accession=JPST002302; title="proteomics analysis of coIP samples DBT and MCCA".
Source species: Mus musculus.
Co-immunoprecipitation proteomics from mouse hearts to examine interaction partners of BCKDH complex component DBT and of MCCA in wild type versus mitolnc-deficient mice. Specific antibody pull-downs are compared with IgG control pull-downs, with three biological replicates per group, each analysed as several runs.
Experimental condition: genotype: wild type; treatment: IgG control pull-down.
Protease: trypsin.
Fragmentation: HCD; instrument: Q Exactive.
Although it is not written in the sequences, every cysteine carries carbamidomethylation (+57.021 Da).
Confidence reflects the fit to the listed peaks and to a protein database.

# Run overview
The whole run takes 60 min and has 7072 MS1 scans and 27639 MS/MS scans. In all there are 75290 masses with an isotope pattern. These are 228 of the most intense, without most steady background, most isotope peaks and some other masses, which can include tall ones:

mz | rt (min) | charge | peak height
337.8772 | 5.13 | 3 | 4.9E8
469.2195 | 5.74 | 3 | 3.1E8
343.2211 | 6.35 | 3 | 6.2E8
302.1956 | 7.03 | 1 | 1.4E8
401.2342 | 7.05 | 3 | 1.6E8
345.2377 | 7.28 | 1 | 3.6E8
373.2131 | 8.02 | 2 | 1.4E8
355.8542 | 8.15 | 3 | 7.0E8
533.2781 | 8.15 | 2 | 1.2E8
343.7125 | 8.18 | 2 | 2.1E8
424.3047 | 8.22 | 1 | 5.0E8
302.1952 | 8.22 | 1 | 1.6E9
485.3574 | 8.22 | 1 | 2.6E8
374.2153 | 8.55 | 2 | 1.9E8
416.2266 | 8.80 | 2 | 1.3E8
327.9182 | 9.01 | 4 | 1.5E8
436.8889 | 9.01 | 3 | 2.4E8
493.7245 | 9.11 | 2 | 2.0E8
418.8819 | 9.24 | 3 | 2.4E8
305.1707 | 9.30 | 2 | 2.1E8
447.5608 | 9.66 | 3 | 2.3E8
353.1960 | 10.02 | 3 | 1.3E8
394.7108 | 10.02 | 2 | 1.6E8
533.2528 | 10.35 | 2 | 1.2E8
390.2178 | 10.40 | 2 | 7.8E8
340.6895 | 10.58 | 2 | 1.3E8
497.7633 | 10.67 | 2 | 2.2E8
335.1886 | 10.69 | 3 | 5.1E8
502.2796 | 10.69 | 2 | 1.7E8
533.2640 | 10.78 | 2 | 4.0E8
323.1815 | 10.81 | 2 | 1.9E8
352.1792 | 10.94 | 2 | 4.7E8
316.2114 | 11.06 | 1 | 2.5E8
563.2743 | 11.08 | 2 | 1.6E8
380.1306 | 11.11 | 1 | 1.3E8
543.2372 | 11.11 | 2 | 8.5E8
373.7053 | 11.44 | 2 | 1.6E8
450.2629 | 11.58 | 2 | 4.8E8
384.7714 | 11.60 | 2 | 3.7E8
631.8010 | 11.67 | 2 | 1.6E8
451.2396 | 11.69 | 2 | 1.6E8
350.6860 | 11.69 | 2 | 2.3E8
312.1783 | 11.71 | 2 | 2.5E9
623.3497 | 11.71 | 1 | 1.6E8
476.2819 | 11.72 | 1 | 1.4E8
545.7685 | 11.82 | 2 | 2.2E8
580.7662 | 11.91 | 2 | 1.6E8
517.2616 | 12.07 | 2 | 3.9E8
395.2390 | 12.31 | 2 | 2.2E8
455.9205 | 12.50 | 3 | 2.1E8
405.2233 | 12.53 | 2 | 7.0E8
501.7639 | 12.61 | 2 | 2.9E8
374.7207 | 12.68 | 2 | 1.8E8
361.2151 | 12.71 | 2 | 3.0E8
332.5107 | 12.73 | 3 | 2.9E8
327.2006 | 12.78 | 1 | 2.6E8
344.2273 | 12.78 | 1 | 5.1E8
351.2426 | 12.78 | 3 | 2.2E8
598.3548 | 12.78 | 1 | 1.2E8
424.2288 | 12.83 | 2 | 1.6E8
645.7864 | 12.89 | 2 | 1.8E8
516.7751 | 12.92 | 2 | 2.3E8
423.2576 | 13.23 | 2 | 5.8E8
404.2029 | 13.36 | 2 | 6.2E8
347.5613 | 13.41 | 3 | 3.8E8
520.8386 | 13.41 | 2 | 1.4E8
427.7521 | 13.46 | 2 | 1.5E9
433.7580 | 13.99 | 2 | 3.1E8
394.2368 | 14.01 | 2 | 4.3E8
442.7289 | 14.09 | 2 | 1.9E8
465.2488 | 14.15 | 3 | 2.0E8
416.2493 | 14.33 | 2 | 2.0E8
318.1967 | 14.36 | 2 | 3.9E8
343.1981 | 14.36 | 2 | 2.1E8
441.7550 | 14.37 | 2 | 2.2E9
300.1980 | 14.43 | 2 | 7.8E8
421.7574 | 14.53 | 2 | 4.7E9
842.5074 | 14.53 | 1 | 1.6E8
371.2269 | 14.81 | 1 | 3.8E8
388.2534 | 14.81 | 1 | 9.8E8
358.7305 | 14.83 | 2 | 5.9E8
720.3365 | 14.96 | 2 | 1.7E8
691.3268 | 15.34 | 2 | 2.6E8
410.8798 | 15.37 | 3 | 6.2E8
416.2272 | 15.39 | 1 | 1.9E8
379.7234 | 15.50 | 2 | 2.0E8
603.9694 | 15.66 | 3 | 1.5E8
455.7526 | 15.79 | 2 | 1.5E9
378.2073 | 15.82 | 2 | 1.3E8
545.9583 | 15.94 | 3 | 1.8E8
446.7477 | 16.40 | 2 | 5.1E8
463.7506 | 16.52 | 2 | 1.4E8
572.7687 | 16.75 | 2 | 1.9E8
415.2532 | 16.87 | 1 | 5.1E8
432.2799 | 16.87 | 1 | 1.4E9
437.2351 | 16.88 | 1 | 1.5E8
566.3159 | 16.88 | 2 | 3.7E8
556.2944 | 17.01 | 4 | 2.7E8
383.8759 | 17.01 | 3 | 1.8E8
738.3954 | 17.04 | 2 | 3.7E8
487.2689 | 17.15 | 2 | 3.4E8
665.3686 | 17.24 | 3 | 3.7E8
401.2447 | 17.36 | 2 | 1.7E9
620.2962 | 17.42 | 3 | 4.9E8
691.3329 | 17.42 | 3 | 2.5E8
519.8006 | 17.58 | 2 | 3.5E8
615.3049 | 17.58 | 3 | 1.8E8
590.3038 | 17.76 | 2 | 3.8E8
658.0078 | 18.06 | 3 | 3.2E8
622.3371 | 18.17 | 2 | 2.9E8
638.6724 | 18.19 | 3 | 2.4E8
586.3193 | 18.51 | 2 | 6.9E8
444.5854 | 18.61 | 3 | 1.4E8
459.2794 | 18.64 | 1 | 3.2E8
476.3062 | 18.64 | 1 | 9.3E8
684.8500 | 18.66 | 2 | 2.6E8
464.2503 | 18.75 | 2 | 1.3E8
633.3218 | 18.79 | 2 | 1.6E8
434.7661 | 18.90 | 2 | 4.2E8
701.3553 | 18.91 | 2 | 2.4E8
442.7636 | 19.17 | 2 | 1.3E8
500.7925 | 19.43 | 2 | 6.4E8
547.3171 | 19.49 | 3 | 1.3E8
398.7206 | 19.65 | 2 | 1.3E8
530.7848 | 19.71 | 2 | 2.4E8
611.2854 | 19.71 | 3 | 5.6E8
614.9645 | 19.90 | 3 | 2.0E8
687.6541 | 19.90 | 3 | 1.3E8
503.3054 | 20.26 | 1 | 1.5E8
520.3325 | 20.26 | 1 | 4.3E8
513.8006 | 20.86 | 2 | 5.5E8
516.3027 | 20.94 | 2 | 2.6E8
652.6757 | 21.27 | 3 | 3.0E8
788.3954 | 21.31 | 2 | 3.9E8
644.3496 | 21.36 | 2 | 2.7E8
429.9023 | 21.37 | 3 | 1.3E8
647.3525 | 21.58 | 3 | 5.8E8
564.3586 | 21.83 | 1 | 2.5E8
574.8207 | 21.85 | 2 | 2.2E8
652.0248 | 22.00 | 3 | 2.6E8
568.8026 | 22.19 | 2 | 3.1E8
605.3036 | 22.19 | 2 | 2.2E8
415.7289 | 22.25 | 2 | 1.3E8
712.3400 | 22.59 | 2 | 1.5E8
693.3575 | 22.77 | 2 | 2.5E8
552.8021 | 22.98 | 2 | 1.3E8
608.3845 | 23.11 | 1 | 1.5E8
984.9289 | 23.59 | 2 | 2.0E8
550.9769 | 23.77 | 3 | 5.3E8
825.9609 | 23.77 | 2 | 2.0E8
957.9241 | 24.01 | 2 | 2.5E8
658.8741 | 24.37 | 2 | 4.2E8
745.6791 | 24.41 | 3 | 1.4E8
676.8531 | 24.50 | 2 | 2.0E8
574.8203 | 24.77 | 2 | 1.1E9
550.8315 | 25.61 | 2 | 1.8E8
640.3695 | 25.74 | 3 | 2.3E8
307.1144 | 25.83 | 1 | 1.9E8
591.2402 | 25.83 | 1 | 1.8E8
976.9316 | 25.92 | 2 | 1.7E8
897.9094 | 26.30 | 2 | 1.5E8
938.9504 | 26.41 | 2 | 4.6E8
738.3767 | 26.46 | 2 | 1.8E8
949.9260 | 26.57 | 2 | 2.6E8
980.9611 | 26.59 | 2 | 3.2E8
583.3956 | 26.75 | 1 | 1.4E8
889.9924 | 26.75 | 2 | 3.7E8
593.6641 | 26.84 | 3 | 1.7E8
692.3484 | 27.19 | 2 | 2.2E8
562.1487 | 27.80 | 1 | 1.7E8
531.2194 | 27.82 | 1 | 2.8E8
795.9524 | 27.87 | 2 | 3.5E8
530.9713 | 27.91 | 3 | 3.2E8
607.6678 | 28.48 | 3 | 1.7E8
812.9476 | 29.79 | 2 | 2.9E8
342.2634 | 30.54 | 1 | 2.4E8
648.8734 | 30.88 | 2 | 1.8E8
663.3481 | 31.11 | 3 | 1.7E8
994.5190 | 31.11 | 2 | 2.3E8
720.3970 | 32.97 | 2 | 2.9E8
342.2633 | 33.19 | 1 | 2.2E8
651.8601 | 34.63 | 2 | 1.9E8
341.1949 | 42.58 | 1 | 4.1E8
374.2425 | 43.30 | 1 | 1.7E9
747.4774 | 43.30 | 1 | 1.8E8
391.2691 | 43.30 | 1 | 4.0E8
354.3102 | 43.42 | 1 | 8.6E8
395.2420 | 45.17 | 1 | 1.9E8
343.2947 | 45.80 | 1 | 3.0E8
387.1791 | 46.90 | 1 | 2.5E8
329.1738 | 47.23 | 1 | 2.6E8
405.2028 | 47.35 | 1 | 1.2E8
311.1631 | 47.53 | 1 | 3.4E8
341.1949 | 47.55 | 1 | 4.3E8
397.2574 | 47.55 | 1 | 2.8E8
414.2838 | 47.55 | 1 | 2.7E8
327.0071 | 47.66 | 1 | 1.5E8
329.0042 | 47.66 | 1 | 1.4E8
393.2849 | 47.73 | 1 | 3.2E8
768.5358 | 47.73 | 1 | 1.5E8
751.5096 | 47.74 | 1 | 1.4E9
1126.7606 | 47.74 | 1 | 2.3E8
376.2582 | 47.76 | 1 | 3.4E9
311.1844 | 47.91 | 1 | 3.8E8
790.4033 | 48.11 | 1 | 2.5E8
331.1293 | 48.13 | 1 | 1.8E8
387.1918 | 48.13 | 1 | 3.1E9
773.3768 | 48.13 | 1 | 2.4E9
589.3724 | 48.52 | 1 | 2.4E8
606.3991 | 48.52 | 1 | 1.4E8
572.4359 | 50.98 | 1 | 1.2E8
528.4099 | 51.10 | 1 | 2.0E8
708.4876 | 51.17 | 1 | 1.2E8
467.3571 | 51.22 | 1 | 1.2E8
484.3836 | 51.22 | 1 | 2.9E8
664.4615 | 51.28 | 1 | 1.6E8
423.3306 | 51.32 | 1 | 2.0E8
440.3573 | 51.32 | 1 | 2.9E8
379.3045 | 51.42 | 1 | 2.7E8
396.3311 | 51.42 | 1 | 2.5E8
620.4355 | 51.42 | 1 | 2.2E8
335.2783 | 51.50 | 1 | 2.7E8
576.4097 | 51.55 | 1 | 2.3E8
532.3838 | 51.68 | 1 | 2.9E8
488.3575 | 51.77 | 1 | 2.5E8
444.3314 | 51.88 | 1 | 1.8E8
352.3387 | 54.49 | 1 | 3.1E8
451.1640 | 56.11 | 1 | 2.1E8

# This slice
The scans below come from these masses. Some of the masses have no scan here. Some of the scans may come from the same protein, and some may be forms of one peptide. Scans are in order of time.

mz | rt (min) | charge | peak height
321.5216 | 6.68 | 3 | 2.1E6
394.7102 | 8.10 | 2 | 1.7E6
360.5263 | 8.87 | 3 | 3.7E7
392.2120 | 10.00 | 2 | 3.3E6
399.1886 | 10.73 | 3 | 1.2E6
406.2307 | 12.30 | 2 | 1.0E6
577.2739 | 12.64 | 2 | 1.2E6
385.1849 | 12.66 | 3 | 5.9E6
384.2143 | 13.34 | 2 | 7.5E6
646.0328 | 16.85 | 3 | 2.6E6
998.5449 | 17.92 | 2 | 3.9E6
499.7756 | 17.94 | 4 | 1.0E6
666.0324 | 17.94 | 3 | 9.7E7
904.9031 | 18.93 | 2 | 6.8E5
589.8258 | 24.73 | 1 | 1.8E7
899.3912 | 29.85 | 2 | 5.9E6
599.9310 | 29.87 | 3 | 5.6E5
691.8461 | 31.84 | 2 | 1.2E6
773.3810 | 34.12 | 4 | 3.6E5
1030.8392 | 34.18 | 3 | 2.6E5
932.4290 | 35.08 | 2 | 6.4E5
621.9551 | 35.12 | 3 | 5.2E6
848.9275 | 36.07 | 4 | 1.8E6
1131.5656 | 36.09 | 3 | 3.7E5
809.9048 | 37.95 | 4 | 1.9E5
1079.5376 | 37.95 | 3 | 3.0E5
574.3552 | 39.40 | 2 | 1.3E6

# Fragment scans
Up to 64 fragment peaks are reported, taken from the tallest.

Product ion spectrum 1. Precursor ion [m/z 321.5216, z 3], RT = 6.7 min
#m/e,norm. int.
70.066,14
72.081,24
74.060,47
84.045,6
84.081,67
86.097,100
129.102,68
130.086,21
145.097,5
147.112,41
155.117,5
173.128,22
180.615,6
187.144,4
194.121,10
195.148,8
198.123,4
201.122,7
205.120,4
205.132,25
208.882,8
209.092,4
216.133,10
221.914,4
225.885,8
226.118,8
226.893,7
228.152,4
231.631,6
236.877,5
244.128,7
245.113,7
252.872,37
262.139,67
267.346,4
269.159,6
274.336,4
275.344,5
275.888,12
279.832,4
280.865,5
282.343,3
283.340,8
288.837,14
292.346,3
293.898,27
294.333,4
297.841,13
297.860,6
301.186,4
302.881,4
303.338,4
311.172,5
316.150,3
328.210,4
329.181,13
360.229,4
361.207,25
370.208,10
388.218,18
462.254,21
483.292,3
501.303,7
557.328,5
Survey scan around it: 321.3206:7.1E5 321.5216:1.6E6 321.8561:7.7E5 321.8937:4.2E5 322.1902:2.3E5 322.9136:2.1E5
Top candidate: GKTTLTVDK (65%); SKATLTVDK (20%)
Explained peaks (top candidate):
86.10 → L/I immonium
129.10 → y1-H2O
84.08 → K-NH3 immonium
262.14 → y2
74.06 → y1(2+)
147.11 → y1
361.21 → y3
72.08 → V immonium
173.13 → int TV-CO
130.09 → y1-NH3
462.25 → y4
388.22 → b4
370.21 → b4-H2O
244.13 → y2-H2O
201.12 → int TV
245.11 → y2-NH3
501.30 → b5
269.16 → b3-H2O
231.63 → y4(2+)
557.33 → y5-H2O
316.15 → int TVD
483.29 → b5-H2O

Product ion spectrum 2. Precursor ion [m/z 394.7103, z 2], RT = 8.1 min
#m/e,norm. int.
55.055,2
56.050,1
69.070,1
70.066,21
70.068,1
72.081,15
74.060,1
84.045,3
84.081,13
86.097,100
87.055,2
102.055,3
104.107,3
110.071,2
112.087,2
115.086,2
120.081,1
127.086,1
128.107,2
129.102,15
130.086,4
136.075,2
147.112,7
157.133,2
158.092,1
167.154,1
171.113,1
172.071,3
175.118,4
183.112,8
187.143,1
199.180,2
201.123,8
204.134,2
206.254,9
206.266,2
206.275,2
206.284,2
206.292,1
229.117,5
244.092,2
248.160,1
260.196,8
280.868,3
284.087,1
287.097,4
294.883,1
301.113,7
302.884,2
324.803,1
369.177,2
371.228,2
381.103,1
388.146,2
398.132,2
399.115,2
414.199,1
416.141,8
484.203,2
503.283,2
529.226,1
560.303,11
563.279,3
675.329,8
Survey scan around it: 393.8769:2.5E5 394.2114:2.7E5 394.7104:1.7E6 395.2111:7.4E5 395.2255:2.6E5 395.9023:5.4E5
Top candidate: LDGNEIK (98%)
Protein: Fibromodulin (Fmod, P50608) (or a close relative)
Explained peaks:
86.10 → L/I immonium
129.10 → y1-H2O
84.08 → K-NH3 immonium
560.30 → y5
201.12 → a2
260.20 → y2
416.14 → int DGNE
675.33 → y6
301.11 → int GNE
147.11 → y1
229.12 → b2
130.09 → y1-NH3
287.10 → int DGN
102.06 → E immonium
172.07 → int GN
84.05 → E-H2O immonium
244.09 → int NE
87.06 → N immonium
503.28 → y4
371.23 → y3-H2O
414.20 → int GNEI
529.23 → b5

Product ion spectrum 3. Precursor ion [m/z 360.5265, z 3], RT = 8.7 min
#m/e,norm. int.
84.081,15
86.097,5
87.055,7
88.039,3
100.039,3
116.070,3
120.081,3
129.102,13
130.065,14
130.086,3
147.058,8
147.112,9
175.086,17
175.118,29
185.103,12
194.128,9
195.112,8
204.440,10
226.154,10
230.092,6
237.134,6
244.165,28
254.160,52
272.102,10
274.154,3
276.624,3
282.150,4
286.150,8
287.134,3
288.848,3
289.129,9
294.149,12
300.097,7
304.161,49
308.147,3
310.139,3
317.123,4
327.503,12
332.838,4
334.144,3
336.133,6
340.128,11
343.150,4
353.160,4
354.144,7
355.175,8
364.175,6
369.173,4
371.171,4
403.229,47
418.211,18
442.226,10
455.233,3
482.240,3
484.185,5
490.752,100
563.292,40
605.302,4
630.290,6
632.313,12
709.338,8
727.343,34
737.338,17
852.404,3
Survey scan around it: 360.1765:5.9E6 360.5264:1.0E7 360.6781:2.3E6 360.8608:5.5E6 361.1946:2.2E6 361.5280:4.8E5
Top candidate: RPVPDNPER (30%)
Protein: Erythroid membrane-associated protein (Ermap, Q9JLN5), if the peptide is right
Explained peaks:
254.16 → b2
304.16 → y2
727.34 → y6
175.12 → y1
709.34 → y6-H2O
286.15 → y2-H2O
87.06 → N immonium
237.13 → b2-NH3
630.29 → y5
364.18 → y6(2+)
88.04 → D immonium
274.15 → b5-H2O(2+)
287.13 → y2-NH3

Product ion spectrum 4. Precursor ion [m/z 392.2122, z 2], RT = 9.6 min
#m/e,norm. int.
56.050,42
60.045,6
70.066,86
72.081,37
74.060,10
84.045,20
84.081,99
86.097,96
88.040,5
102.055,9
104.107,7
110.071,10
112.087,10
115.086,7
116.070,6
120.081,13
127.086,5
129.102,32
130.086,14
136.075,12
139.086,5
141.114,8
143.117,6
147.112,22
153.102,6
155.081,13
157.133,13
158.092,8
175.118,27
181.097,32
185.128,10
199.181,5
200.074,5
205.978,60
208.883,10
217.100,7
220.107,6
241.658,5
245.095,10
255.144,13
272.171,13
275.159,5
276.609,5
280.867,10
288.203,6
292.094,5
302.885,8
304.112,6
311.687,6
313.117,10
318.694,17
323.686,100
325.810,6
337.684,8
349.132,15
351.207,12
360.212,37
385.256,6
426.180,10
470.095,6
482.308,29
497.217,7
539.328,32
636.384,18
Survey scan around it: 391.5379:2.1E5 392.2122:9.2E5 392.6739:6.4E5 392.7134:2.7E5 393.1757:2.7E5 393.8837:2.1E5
Top candidate: M(ox)PGPLPR (99%)
Protein: Fibromodulin (Fmod, P50608)
Explained peaks:
86.10 → L/I immonium
70.07 → P immonium
360.21 → prec-CH4SO(2+)
181.10 → b2-CH4SO
539.33 → y5
482.31 → y4
175.12 → y1
636.38 → y6
318.69 → y6(2+)
272.17 → y2
255.14 → y2-NH3
112.09 → R-NH3 immonium
245.10 → b2
158.09 → y1-NH3
217.10 → a2
385.26 → y3
241.66 → y4(2+)

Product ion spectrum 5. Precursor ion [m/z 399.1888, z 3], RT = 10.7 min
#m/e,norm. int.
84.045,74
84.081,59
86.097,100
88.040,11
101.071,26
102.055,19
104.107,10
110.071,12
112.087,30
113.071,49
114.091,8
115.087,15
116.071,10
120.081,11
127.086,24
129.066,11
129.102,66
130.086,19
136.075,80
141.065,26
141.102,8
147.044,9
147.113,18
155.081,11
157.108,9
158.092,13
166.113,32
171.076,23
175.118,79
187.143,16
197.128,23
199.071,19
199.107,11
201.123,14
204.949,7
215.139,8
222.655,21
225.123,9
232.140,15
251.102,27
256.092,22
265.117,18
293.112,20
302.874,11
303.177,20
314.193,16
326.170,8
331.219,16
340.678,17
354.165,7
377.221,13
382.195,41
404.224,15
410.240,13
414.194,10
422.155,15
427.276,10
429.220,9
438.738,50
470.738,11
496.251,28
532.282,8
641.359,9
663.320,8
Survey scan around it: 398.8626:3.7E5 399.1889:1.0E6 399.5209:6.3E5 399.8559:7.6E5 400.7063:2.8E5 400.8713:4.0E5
Top candidate: (+26)-GGDLM(ox)AYDRR (85%)
Protein: Heterogeneous nuclear ribonucleoprotein K (Hnrnpk, P61979)
Explained peaks:
86.10 → L/I immonium
136.08 → Y immonium
175.12 → y1
84.05 → b1
438.74 → y7-CH4SO(2+)
113.07 → a2
382.20 → y6-CH4SO(2+)
166.11 → y2(2+)
112.09 → R-NH3 immonium
141.07 → b2
256.09 → b3
340.68 → y5(2+)
331.22 → y2
314.19 → y2-NH3
158.09 → y1-NH3
88.04 → D immonium
470.74 → y7(2+)
414.19 → y6(2+)
429.22 → y3-NH3
157.11 → y1-H2O
663.32 → y5-NH3

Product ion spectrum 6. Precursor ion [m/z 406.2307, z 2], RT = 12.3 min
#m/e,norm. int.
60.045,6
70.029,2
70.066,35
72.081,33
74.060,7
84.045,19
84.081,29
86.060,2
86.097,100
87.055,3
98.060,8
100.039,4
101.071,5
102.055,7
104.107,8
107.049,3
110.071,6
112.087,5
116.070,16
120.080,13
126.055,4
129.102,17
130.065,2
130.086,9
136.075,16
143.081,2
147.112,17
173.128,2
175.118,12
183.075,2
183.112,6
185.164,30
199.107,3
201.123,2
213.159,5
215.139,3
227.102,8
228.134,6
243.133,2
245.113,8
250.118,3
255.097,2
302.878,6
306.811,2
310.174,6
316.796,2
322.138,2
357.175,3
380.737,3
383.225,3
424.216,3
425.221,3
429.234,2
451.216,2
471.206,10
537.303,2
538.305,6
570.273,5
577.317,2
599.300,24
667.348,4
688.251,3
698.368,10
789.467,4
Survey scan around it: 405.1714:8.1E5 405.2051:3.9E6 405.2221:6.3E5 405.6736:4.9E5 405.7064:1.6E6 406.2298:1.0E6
Top candidate: IVTSTYK (50%)
Protein: Cathepsin Z (Ctsz, Q9WUU7), if the peptide is right
Explained peaks:
86.10 → L/I immonium
72.08 → V immonium
185.16 → a2
84.08 → K-NH3 immonium
599.30 → y5
147.11 → y1
129.10 → y1-H2O
136.08 → Y immonium
698.37 → y6
130.09 → y1-NH3
74.06 → T immonium
310.17 → y2
183.11 → int VT-H2O
60.05 → S immonium
213.16 → b2
383.23 → b4-H2O
201.12 → int VT
173.13 → int VT-CO

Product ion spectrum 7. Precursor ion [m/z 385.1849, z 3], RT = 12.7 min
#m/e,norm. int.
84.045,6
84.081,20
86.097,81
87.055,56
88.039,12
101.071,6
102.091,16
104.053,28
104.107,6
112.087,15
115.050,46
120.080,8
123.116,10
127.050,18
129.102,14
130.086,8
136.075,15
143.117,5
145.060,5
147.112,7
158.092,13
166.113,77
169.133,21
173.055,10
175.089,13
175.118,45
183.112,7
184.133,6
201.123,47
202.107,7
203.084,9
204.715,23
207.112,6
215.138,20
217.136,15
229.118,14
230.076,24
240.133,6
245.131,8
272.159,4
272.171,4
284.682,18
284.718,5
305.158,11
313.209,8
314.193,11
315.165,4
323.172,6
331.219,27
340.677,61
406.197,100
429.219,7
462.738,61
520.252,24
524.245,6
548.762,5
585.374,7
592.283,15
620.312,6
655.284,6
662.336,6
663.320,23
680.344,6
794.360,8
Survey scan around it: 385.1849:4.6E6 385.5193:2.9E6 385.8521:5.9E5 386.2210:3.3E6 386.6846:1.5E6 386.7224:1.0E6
Relative to scan 5, the neutral mass is about 42.01 Da lighter. The peaks in common include that scan's y1, y2, y2(2+) and y5(2+).
Top candidate: GGDLMAYDRR (99%)
Protein: Heterogeneous nuclear ribonucleoprotein K (Hnrnpk, P61979)
Explained peaks:
406.20 → y6(2+)
86.10 → L/I immonium
166.11 → y2(2+)
462.74 → y7(2+)
340.68 → y5(2+)
87.06 → a2
201.12 → int DL-CO
115.05 → b2
175.12 → y1
104.05 → M immonium
331.22 → y2
520.25 → y8(2+)
230.08 → b3
663.32 → y5-NH3
217.14 → int LM-CO
136.08 → Y immonium
112.09 → R-NH3 immonium
592.28 → y4-NH3
229.12 → int DL
175.09 → int MA-CO
158.09 → y1-NH3
88.04 → D immonium
314.19 → y2-NH3
305.16 → y4(2+)
173.06 → int GD
203.08 → int MA
794.36 → y6-NH3
245.13 → int LM
313.21 → y2-H2O
429.22 → y3-NH3
680.34 → y5
662.34 → y5-H2O
548.76 → y9(2+)
145.06 → int GD-CO

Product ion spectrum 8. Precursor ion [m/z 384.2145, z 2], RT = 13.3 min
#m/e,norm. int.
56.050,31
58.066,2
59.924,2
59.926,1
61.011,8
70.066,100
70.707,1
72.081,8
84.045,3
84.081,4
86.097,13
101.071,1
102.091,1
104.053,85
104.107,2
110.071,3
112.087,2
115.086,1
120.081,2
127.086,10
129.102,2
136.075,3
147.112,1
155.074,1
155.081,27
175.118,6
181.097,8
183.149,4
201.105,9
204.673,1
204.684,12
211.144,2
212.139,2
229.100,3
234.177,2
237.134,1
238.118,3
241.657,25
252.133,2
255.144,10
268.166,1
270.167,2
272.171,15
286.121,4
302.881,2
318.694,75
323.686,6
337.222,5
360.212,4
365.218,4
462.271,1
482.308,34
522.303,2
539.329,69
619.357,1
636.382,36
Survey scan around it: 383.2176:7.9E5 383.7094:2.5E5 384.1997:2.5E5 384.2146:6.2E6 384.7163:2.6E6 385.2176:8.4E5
Compared with scan 4, this peptide measures about 16.00 Da lighter. Recurring here: that scan's y1, y2, y4, y4(2+), y5, y6 and y6(2+). Shifted by that mass: scan 4's b2 to 229.10.
Top candidate: MPGPLPR (95%)
Protein: Fibromodulin (Fmod, P50608)
Explained peaks:
70.07 → P immonium
104.05 → M immonium
318.69 → y6(2+)
539.33 → y5
636.38 → y6
482.31 → y4
155.08 → int PG
241.66 → y4(2+)
272.17 → y2
86.10 → L/I immonium
255.14 → y2-NH3
127.09 → int PG-CO
201.11 → a2
175.12 → y1
286.12 → b3
183.15 → int PL-CO
365.22 → int PGPL
229.10 → b2
522.30 → y5-NH3
270.17 → y5(2+)
112.09 → R-NH3 immonium
211.14 → int PL
252.13 → int PGP
619.36 → y6-NH3
268.17 → int GPL
462.27 → int PGPLP

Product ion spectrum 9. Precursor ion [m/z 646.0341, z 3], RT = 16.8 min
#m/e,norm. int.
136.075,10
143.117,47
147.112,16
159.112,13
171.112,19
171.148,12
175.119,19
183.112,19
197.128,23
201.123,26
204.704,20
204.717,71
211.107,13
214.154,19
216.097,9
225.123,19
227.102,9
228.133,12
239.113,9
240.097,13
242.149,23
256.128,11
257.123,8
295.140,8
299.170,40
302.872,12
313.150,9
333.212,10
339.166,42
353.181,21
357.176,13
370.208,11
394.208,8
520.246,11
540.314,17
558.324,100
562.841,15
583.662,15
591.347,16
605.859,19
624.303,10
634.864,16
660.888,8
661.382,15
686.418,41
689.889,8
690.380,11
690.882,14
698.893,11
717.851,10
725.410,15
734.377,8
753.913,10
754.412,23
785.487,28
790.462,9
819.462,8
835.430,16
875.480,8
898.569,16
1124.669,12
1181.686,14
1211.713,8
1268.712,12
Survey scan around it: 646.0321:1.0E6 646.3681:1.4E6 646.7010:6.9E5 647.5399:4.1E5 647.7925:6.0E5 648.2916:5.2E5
Top candidate: EVQLQQSGPALVKPGASVK (40%)
Explained peaks:
558.32 → y6
339.17 → b3-H2O
686.42 → y7
785.49 → y8
201.12 → a2
605.86 → y13(2+)
540.31 → y6-H2O
147.11 → y1
898.57 → y9
661.38 → y14-NH3(2+)
725.41 → y15-NH3(2+)
211.11 → b2-H2O
357.18 → b3
370.21 → int QLQ
333.21 → y3
216.10 → int GAS
790.46 → y16(2+)
313.15 → int SGPA
660.89 → y14-H2O(2+)
689.89 → b13(2+)

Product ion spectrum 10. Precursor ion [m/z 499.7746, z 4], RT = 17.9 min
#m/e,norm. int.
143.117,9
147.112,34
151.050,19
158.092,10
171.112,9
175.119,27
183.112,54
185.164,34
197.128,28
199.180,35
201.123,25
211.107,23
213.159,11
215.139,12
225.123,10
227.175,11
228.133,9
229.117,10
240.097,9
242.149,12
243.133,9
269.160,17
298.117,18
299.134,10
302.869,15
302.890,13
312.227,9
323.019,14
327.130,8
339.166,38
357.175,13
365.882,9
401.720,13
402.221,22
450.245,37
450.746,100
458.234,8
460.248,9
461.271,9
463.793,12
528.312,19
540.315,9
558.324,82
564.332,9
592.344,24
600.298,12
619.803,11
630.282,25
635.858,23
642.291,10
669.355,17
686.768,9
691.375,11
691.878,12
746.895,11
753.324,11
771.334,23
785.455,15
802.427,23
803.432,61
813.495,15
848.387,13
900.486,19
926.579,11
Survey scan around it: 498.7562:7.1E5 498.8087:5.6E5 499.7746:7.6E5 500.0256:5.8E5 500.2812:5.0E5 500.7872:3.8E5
Top candidate: Q(deam)VQLQQSGAELVRPGASVK (90%)
Protein: Immunoglobulin heavy variable V1-23 (Ighv1-23, A0A0A6YVW3)
Explained peaks:
558.32 → y6
339.17 → b3-H2O
147.11 → y1
201.12 → a2
592.34 → y12(2+)
635.86 → y13(2+)
211.11 → b2-H2O
528.31 → y10(2+)
813.50 → y8
357.18 → b3
691.88 → y14-NH3(2+) 13C
463.79 → y9(2+)
926.58 → y9
691.38 → y14-NH3(2+)
229.12 → b2
540.32 → y6-H2O
461.27 → y5

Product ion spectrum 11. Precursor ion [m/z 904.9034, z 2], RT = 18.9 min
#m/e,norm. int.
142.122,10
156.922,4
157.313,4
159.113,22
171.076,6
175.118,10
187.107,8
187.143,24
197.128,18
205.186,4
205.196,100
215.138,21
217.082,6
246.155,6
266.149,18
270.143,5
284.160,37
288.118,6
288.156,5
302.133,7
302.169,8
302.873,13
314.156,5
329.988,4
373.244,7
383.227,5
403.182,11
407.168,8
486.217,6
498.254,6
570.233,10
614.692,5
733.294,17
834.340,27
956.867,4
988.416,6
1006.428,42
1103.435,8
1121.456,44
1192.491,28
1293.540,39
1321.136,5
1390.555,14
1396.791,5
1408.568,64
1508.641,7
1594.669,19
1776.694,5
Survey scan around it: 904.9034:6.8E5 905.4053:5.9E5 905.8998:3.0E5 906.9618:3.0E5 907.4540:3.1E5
Top candidate: unknown

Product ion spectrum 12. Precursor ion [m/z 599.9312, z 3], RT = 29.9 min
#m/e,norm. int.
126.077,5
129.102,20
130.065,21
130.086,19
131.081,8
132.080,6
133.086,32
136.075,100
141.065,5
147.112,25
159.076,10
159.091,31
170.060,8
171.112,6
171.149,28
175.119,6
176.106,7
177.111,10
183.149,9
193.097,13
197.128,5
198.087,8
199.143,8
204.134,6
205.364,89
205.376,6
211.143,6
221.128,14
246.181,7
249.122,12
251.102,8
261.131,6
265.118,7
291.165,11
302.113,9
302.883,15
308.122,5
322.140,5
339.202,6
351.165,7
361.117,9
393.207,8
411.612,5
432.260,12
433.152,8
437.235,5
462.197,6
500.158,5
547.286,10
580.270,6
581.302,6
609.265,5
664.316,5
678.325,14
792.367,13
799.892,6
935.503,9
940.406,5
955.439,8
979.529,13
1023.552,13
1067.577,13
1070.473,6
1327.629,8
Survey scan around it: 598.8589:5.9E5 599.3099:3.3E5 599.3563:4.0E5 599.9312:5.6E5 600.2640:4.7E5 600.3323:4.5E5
Top candidate: ASGYTFTDYNMDWVK (99%)
Protein: Immunoglobulin heavy variable V1-18 (Ighv1-18, A0A0A6YXN4)
Explained peaks:
136.08 → Y immonium
159.09 → W immonium
147.11 → y1
129.10 → y1-H2O
130.09 → y1-NH3
678.33 → y5
792.37 → y6
432.26 → y3
547.29 → y4
159.08 → b2
361.12 → int NMD
955.44 → y7
433.15 → int MDW
198.09 → b3-H2O
131.08 → a2
246.18 → y2
462.20 → b5-H2O
1070.47 → y8
308.12 → int SGY
141.07 → b2-H2O
322.14 → int GYT
609.27 → b6-H2O

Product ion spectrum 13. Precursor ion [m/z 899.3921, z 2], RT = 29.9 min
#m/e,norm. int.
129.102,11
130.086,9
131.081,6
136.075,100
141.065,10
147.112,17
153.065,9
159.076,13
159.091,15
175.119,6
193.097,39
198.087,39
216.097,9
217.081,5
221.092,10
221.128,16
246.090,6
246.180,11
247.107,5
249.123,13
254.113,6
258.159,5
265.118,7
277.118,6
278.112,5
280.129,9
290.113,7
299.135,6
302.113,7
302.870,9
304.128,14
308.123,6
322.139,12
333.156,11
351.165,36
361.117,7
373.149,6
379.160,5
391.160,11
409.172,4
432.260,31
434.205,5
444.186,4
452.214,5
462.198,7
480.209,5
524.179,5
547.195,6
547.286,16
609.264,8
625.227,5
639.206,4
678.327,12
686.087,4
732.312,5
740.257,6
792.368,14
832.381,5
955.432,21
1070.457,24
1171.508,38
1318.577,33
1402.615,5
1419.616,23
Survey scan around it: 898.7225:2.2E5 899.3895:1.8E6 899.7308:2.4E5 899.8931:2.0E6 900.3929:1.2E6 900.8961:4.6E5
Same neutral mass as scan 12, in a different charge state and at about the same time. The peaks in common include that scan's y1, y2, y3, y4, y5, y6, y7 and y8.
Top candidate: ASGYTFTDYNMDWVK (99%)
Protein: Immunoglobulin heavy variable V1-18 (Ighv1-18, A0A0A6YXN4)
Explained peaks:
136.08 → Y immonium
198.09 → b3-H2O
193.10 → int GY-CO
1171.51 → y9
351.17 → a4
1318.58 → y10
432.26 → y3
1070.46 → y8
1419.62 → y11
955.43 → y7
147.11 → y1
547.29 → y4
221.13 → int TF-CO
159.09 → W immonium
792.37 → y6
304.13 → int GYT-H2O
249.12 → int TF
159.08 → b2
322.14 → int GYT
678.33 → y5
246.18 → y2
129.10 → y1-H2O
141.07 → b2-H2O
221.09 → int GY
130.09 → y1-NH3
216.10 → b3
609.26 → b6-H2O
462.20 → b5-H2O
361.12 → int NMD
265.12 → int YT
302.11 → int DW
290.11 → int SGY-H2O
131.08 → a2
308.12 → int SGY
547.20 → int NMDW
246.09 → int NM
480.21 → b5
247.11 → int YT-H2O
379.16 → b4
452.21 → a5
524.18 → int DYNM
278.11 → int YN
217.08 → int TD
409.17 → int SGYT

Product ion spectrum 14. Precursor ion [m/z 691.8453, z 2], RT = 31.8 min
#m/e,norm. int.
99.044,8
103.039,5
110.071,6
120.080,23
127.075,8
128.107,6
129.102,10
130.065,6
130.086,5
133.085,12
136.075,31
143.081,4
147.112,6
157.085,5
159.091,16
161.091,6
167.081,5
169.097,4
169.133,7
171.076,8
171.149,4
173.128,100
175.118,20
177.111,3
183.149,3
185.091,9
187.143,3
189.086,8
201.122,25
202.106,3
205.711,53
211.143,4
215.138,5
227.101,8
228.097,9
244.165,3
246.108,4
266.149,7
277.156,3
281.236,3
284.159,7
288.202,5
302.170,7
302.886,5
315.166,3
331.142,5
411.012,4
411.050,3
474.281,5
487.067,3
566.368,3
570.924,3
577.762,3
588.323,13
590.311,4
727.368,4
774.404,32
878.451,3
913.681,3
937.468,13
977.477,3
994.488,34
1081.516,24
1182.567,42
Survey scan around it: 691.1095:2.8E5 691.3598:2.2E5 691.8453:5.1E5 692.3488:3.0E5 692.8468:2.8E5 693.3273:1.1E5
Top candidate: SITSGYWNWIR (99%)
Protein: IgG1 heavy chain VDJ region (X5J4S0)
Explained peaks:
173.13 → a2
1182.57 → y9
994.49 → y7
774.40 → y5
136.08 → Y immonium
201.12 → b2
1081.52 → y8
175.12 → y1
159.09 → W immonium
588.32 → y4
937.47 → y6
228.10 → int TSG-H2O
189.09 → int TS
171.08 → int TS-H2O
302.17 → b3
284.16 → b3-H2O
161.09 → int TS-CO
474.28 → y3
288.20 → y2
215.14 → int IT
246.11 → int TSG
187.14 → int IT-CO

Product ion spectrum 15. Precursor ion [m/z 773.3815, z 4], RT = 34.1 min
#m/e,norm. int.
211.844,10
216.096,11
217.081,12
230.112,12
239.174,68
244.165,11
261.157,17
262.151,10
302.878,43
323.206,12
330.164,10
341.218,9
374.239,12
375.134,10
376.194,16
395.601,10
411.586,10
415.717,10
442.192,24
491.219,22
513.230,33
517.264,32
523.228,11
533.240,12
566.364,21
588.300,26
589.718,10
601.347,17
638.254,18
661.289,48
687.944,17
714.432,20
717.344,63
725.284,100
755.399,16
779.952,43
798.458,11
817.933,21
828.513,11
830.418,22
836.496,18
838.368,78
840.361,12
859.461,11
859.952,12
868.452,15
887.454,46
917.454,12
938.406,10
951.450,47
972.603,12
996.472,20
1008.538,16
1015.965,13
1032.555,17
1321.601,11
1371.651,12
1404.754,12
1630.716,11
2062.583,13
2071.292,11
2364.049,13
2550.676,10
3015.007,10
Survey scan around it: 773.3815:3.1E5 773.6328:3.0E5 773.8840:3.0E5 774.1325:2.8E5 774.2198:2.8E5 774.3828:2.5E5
Top candidate: (+26)-VLYDAEISQIHQSVTDTNVILSM(ox)DNSR (90%)
Protein: Keratin, type II cytoskeletal 2 epidermal (KRT2, P35908, Homo sapiens) (or a close relative), a common contaminant
Explained peaks:
725.28 → y6
838.37 → y7
239.17 → b2
717.34 → b6
661.29 → y6-CH4SO
951.45 → y8
887.45 → y8-CH4SO
517.26 → b4
588.30 → b5
830.42 → b7
491.22 → y4
638.25 → y5
376.19 → y3
917.45 → b8
374.24 → a3
330.16 → int EIS
262.15 → y2

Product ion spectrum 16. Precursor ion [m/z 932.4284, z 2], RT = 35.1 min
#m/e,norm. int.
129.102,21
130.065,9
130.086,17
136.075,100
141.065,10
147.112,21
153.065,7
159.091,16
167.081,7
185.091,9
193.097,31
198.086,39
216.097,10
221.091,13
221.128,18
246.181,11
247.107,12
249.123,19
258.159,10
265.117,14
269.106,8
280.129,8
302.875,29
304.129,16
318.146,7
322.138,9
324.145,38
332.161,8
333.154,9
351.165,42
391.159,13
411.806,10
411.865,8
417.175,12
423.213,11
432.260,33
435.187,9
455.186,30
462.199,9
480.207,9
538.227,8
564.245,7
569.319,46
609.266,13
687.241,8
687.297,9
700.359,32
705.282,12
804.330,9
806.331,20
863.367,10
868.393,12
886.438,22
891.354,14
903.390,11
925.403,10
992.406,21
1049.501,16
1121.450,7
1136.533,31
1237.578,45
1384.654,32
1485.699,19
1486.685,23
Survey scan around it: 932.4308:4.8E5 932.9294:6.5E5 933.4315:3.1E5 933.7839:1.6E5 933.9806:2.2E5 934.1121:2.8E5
Top candidate: ASGYTFTSYWMHWVK (99%)
Protein: Ig heavy chain V region 1-72 (Ighv1-72, P06328) (or a close relative)
Explained peaks:
136.08 → Y immonium
569.32 → y4
1237.58 → y9
198.09 → b3-H2O
324.15 → int HW
432.26 → y3
1384.65 → y10
700.36 → y5
193.10 → int GY-CO
1136.53 → y8
455.19 → int WMH
886.44 → y6
129.10 → y1-H2O
147.11 → y1
249.12 → int TF
1485.70 → y11
221.13 → int TF-CO
130.09 → y1-NH3
159.09 → W immonium
304.13 → int GYT-H2O
1049.50 → y7
265.12 → int YT
221.09 → int GY
609.27 → b6-H2O
247.11 → int YT-H2O
246.18 → y2
423.21 → int HWV
216.10 → b3
141.07 → b2-H2O
462.20 → b5-H2O
322.14 → int GYT
480.21 → b5
269.11 → int MH
538.23 → int TSYW

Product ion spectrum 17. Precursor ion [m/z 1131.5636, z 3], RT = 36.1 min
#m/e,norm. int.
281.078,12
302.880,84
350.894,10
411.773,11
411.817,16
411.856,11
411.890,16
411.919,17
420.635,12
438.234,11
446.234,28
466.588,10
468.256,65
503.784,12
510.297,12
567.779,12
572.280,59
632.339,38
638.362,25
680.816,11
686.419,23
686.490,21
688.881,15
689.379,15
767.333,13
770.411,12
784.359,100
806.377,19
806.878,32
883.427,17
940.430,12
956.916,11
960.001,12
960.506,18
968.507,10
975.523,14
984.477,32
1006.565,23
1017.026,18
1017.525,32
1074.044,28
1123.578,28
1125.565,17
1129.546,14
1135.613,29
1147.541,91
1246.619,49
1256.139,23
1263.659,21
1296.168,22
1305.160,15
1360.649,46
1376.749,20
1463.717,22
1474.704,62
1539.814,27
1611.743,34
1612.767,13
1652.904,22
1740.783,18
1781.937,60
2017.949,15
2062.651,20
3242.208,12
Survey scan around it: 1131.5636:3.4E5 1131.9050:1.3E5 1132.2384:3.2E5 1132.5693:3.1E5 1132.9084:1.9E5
Top candidate: RVPDGLPSALEQLYLEHNNVYTVPDSYFR (99%)
Protein: Fibromodulin (Fmod, P50608)
Explained peaks:
784.36 → y6
1147.54 → y9
468.26 → b4
1474.70 → y12
1781.94 → b16
572.28 → y4
1246.62 → y10
1360.65 → y11
632.34 → b12(2+)
1611.74 → y13
984.48 → y8
806.88 → y13(2+) 13C
1017.53 → b18(2+) 13C
1135.61 → b11
1074.04 → b19(2+)
1123.58 → b20(2+)
1539.81 → b14
638.36 → b6
1006.57 → b10
1296.17 → b23-H2O(2+)
1652.90 → b15
1263.66 → b12
1376.75 → b13
806.38 → y13(2+)
960.51 → b17(2+) 13C
1017.03 → b18(2+)
1740.78 → y14
1125.57 → prec-H2O(3+)
883.43 → y7
1305.16 → b23(2+)
689.38 → b13(2+) 13C
688.88 → b13(2+)
1129.55 → y18(2+)
767.33 → y6-NH3
960.00 → b17(2+)
770.41 → b14(2+)
503.78 → b10(2+)
438.23 → b9-H2O(2+)

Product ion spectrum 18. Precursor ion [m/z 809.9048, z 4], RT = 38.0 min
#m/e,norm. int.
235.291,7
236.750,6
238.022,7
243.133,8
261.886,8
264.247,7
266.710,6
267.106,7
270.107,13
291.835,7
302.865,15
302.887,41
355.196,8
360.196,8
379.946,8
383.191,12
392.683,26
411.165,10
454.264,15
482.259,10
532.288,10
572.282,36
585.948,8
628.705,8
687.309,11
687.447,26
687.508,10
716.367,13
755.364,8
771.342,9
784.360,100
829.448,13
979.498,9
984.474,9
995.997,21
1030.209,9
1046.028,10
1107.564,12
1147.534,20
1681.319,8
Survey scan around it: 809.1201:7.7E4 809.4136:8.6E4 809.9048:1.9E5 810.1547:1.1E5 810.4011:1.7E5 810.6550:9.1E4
Compared with scan 17, the neutral mass is about 156.08 Da lighter. Shared peaks include that scan's y4, y6, y8 and y9. Shifted by that mass, divided by the ion's charge: scan 17's b12 to 1107.56 (b11 here), b19(2+) to 996.00 (b18(2+) here).
Top candidate: VPDGLPSALEQLYLEHNNVYTVPDSYFR (90%)
Protein: Fibromodulin (Fmod, P50608)
Explained peaks:
784.36 → y6
572.28 → y4
392.68 → y6(2+)
996.00 → b18(2+)
1147.53 → y9
454.26 → a5
270.11 → int PDG
383.19 → int PDGL
1107.56 → b11
687.31 → y5
482.26 → b5
984.47 → y8
979.50 → b10
355.20 → int GLPS
243.13 → int LE
267.11 → int EH

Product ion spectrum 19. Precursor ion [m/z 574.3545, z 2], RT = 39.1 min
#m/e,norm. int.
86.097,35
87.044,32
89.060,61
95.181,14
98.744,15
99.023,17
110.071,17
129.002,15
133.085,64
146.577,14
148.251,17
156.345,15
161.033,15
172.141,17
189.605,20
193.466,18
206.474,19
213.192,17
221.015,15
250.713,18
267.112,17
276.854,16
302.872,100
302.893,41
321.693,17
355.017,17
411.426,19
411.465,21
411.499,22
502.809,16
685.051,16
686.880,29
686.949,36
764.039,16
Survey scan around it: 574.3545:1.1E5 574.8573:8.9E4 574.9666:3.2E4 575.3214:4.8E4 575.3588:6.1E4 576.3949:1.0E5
Top candidate: unidentified

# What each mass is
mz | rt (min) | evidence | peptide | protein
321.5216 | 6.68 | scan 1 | GKTTLTVDK (uncertain) | -
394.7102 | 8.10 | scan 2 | LDGNEIK | Fmod (or a close relative)
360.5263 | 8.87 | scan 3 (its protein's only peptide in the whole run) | RPVPDNPER (only a guess) | Ermap, if the peptide is right (rests on one peptide)
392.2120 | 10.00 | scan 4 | M(ox)PGPLPR | Fmod
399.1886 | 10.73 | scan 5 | (+26)-GGDLM(ox)AYDRR | Hnrnpk
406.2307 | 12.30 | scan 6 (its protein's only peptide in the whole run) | IVTSTYK (uncertain) | Ctsz, if the peptide is right (rests on one peptide)
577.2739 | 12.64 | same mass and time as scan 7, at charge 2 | GGDLMAYDRR | Hnrnpk
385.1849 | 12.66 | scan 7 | GGDLMAYDRR | Hnrnpk
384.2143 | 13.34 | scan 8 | MPGPLPR | Fmod
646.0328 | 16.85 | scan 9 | EVQLQQSGPALVKPGASVK (only a guess) | -
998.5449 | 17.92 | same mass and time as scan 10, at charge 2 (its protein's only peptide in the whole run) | Q(deam)VQLQQSGAELVRPGASVK | Ighv1-23 (rests on one peptide)
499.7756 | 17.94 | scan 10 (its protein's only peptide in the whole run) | Q(deam)VQLQQSGAELVRPGASVK | Ighv1-23 (rests on one peptide)
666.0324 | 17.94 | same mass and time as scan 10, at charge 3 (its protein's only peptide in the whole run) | Q(deam)VQLQQSGAELVRPGASVK | Ighv1-23 (rests on one peptide)
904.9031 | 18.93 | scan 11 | no label | -
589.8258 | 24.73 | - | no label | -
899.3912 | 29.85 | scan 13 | ASGYTFTDYNMDWVK | Ighv1-18
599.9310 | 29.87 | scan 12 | ASGYTFTDYNMDWVK | Ighv1-18
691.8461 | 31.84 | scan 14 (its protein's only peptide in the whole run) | SITSGYWNWIR | IgG1 heavy chain VDJ region (X5J4S0) (rests on one peptide)
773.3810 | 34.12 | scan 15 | (+26)-VLYDAEISQIHQSVTDTNVILSM(ox)DNSR | KRT2 of Homo sapiens (or a close relative), a contaminant
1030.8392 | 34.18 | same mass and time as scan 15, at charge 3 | (+26)-VLYDAEISQIHQSVTDTNVILSM(ox)DNSR | KRT2 of Homo sapiens (or a close relative), a contaminant
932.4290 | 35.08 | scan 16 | ASGYTFTSYWMHWVK | Ighv1-72 (or a close relative)
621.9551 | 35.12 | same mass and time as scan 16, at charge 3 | ASGYTFTSYWMHWVK | Ighv1-72 (or a close relative)
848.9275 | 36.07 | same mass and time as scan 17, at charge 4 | RVPDGLPSALEQLYLEHNNVYTVPDSYFR | Fmod
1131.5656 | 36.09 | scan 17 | RVPDGLPSALEQLYLEHNNVYTVPDSYFR | Fmod
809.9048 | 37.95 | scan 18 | VPDGLPSALEQLYLEHNNVYTVPDSYFR | Fmod
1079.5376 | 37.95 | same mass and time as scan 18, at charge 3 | VPDGLPSALEQLYLEHNNVYTVPDSYFR | Fmod
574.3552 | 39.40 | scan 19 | no label | -

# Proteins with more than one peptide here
- Scans 2, 4, 8, 17 and 18: 4 peptides of Fibromodulin (Fmod, P50608). These scans cover residues 170-176, 237-265 and 350-356 of its 376 residues. 1 of the peptides could also come from a close relative.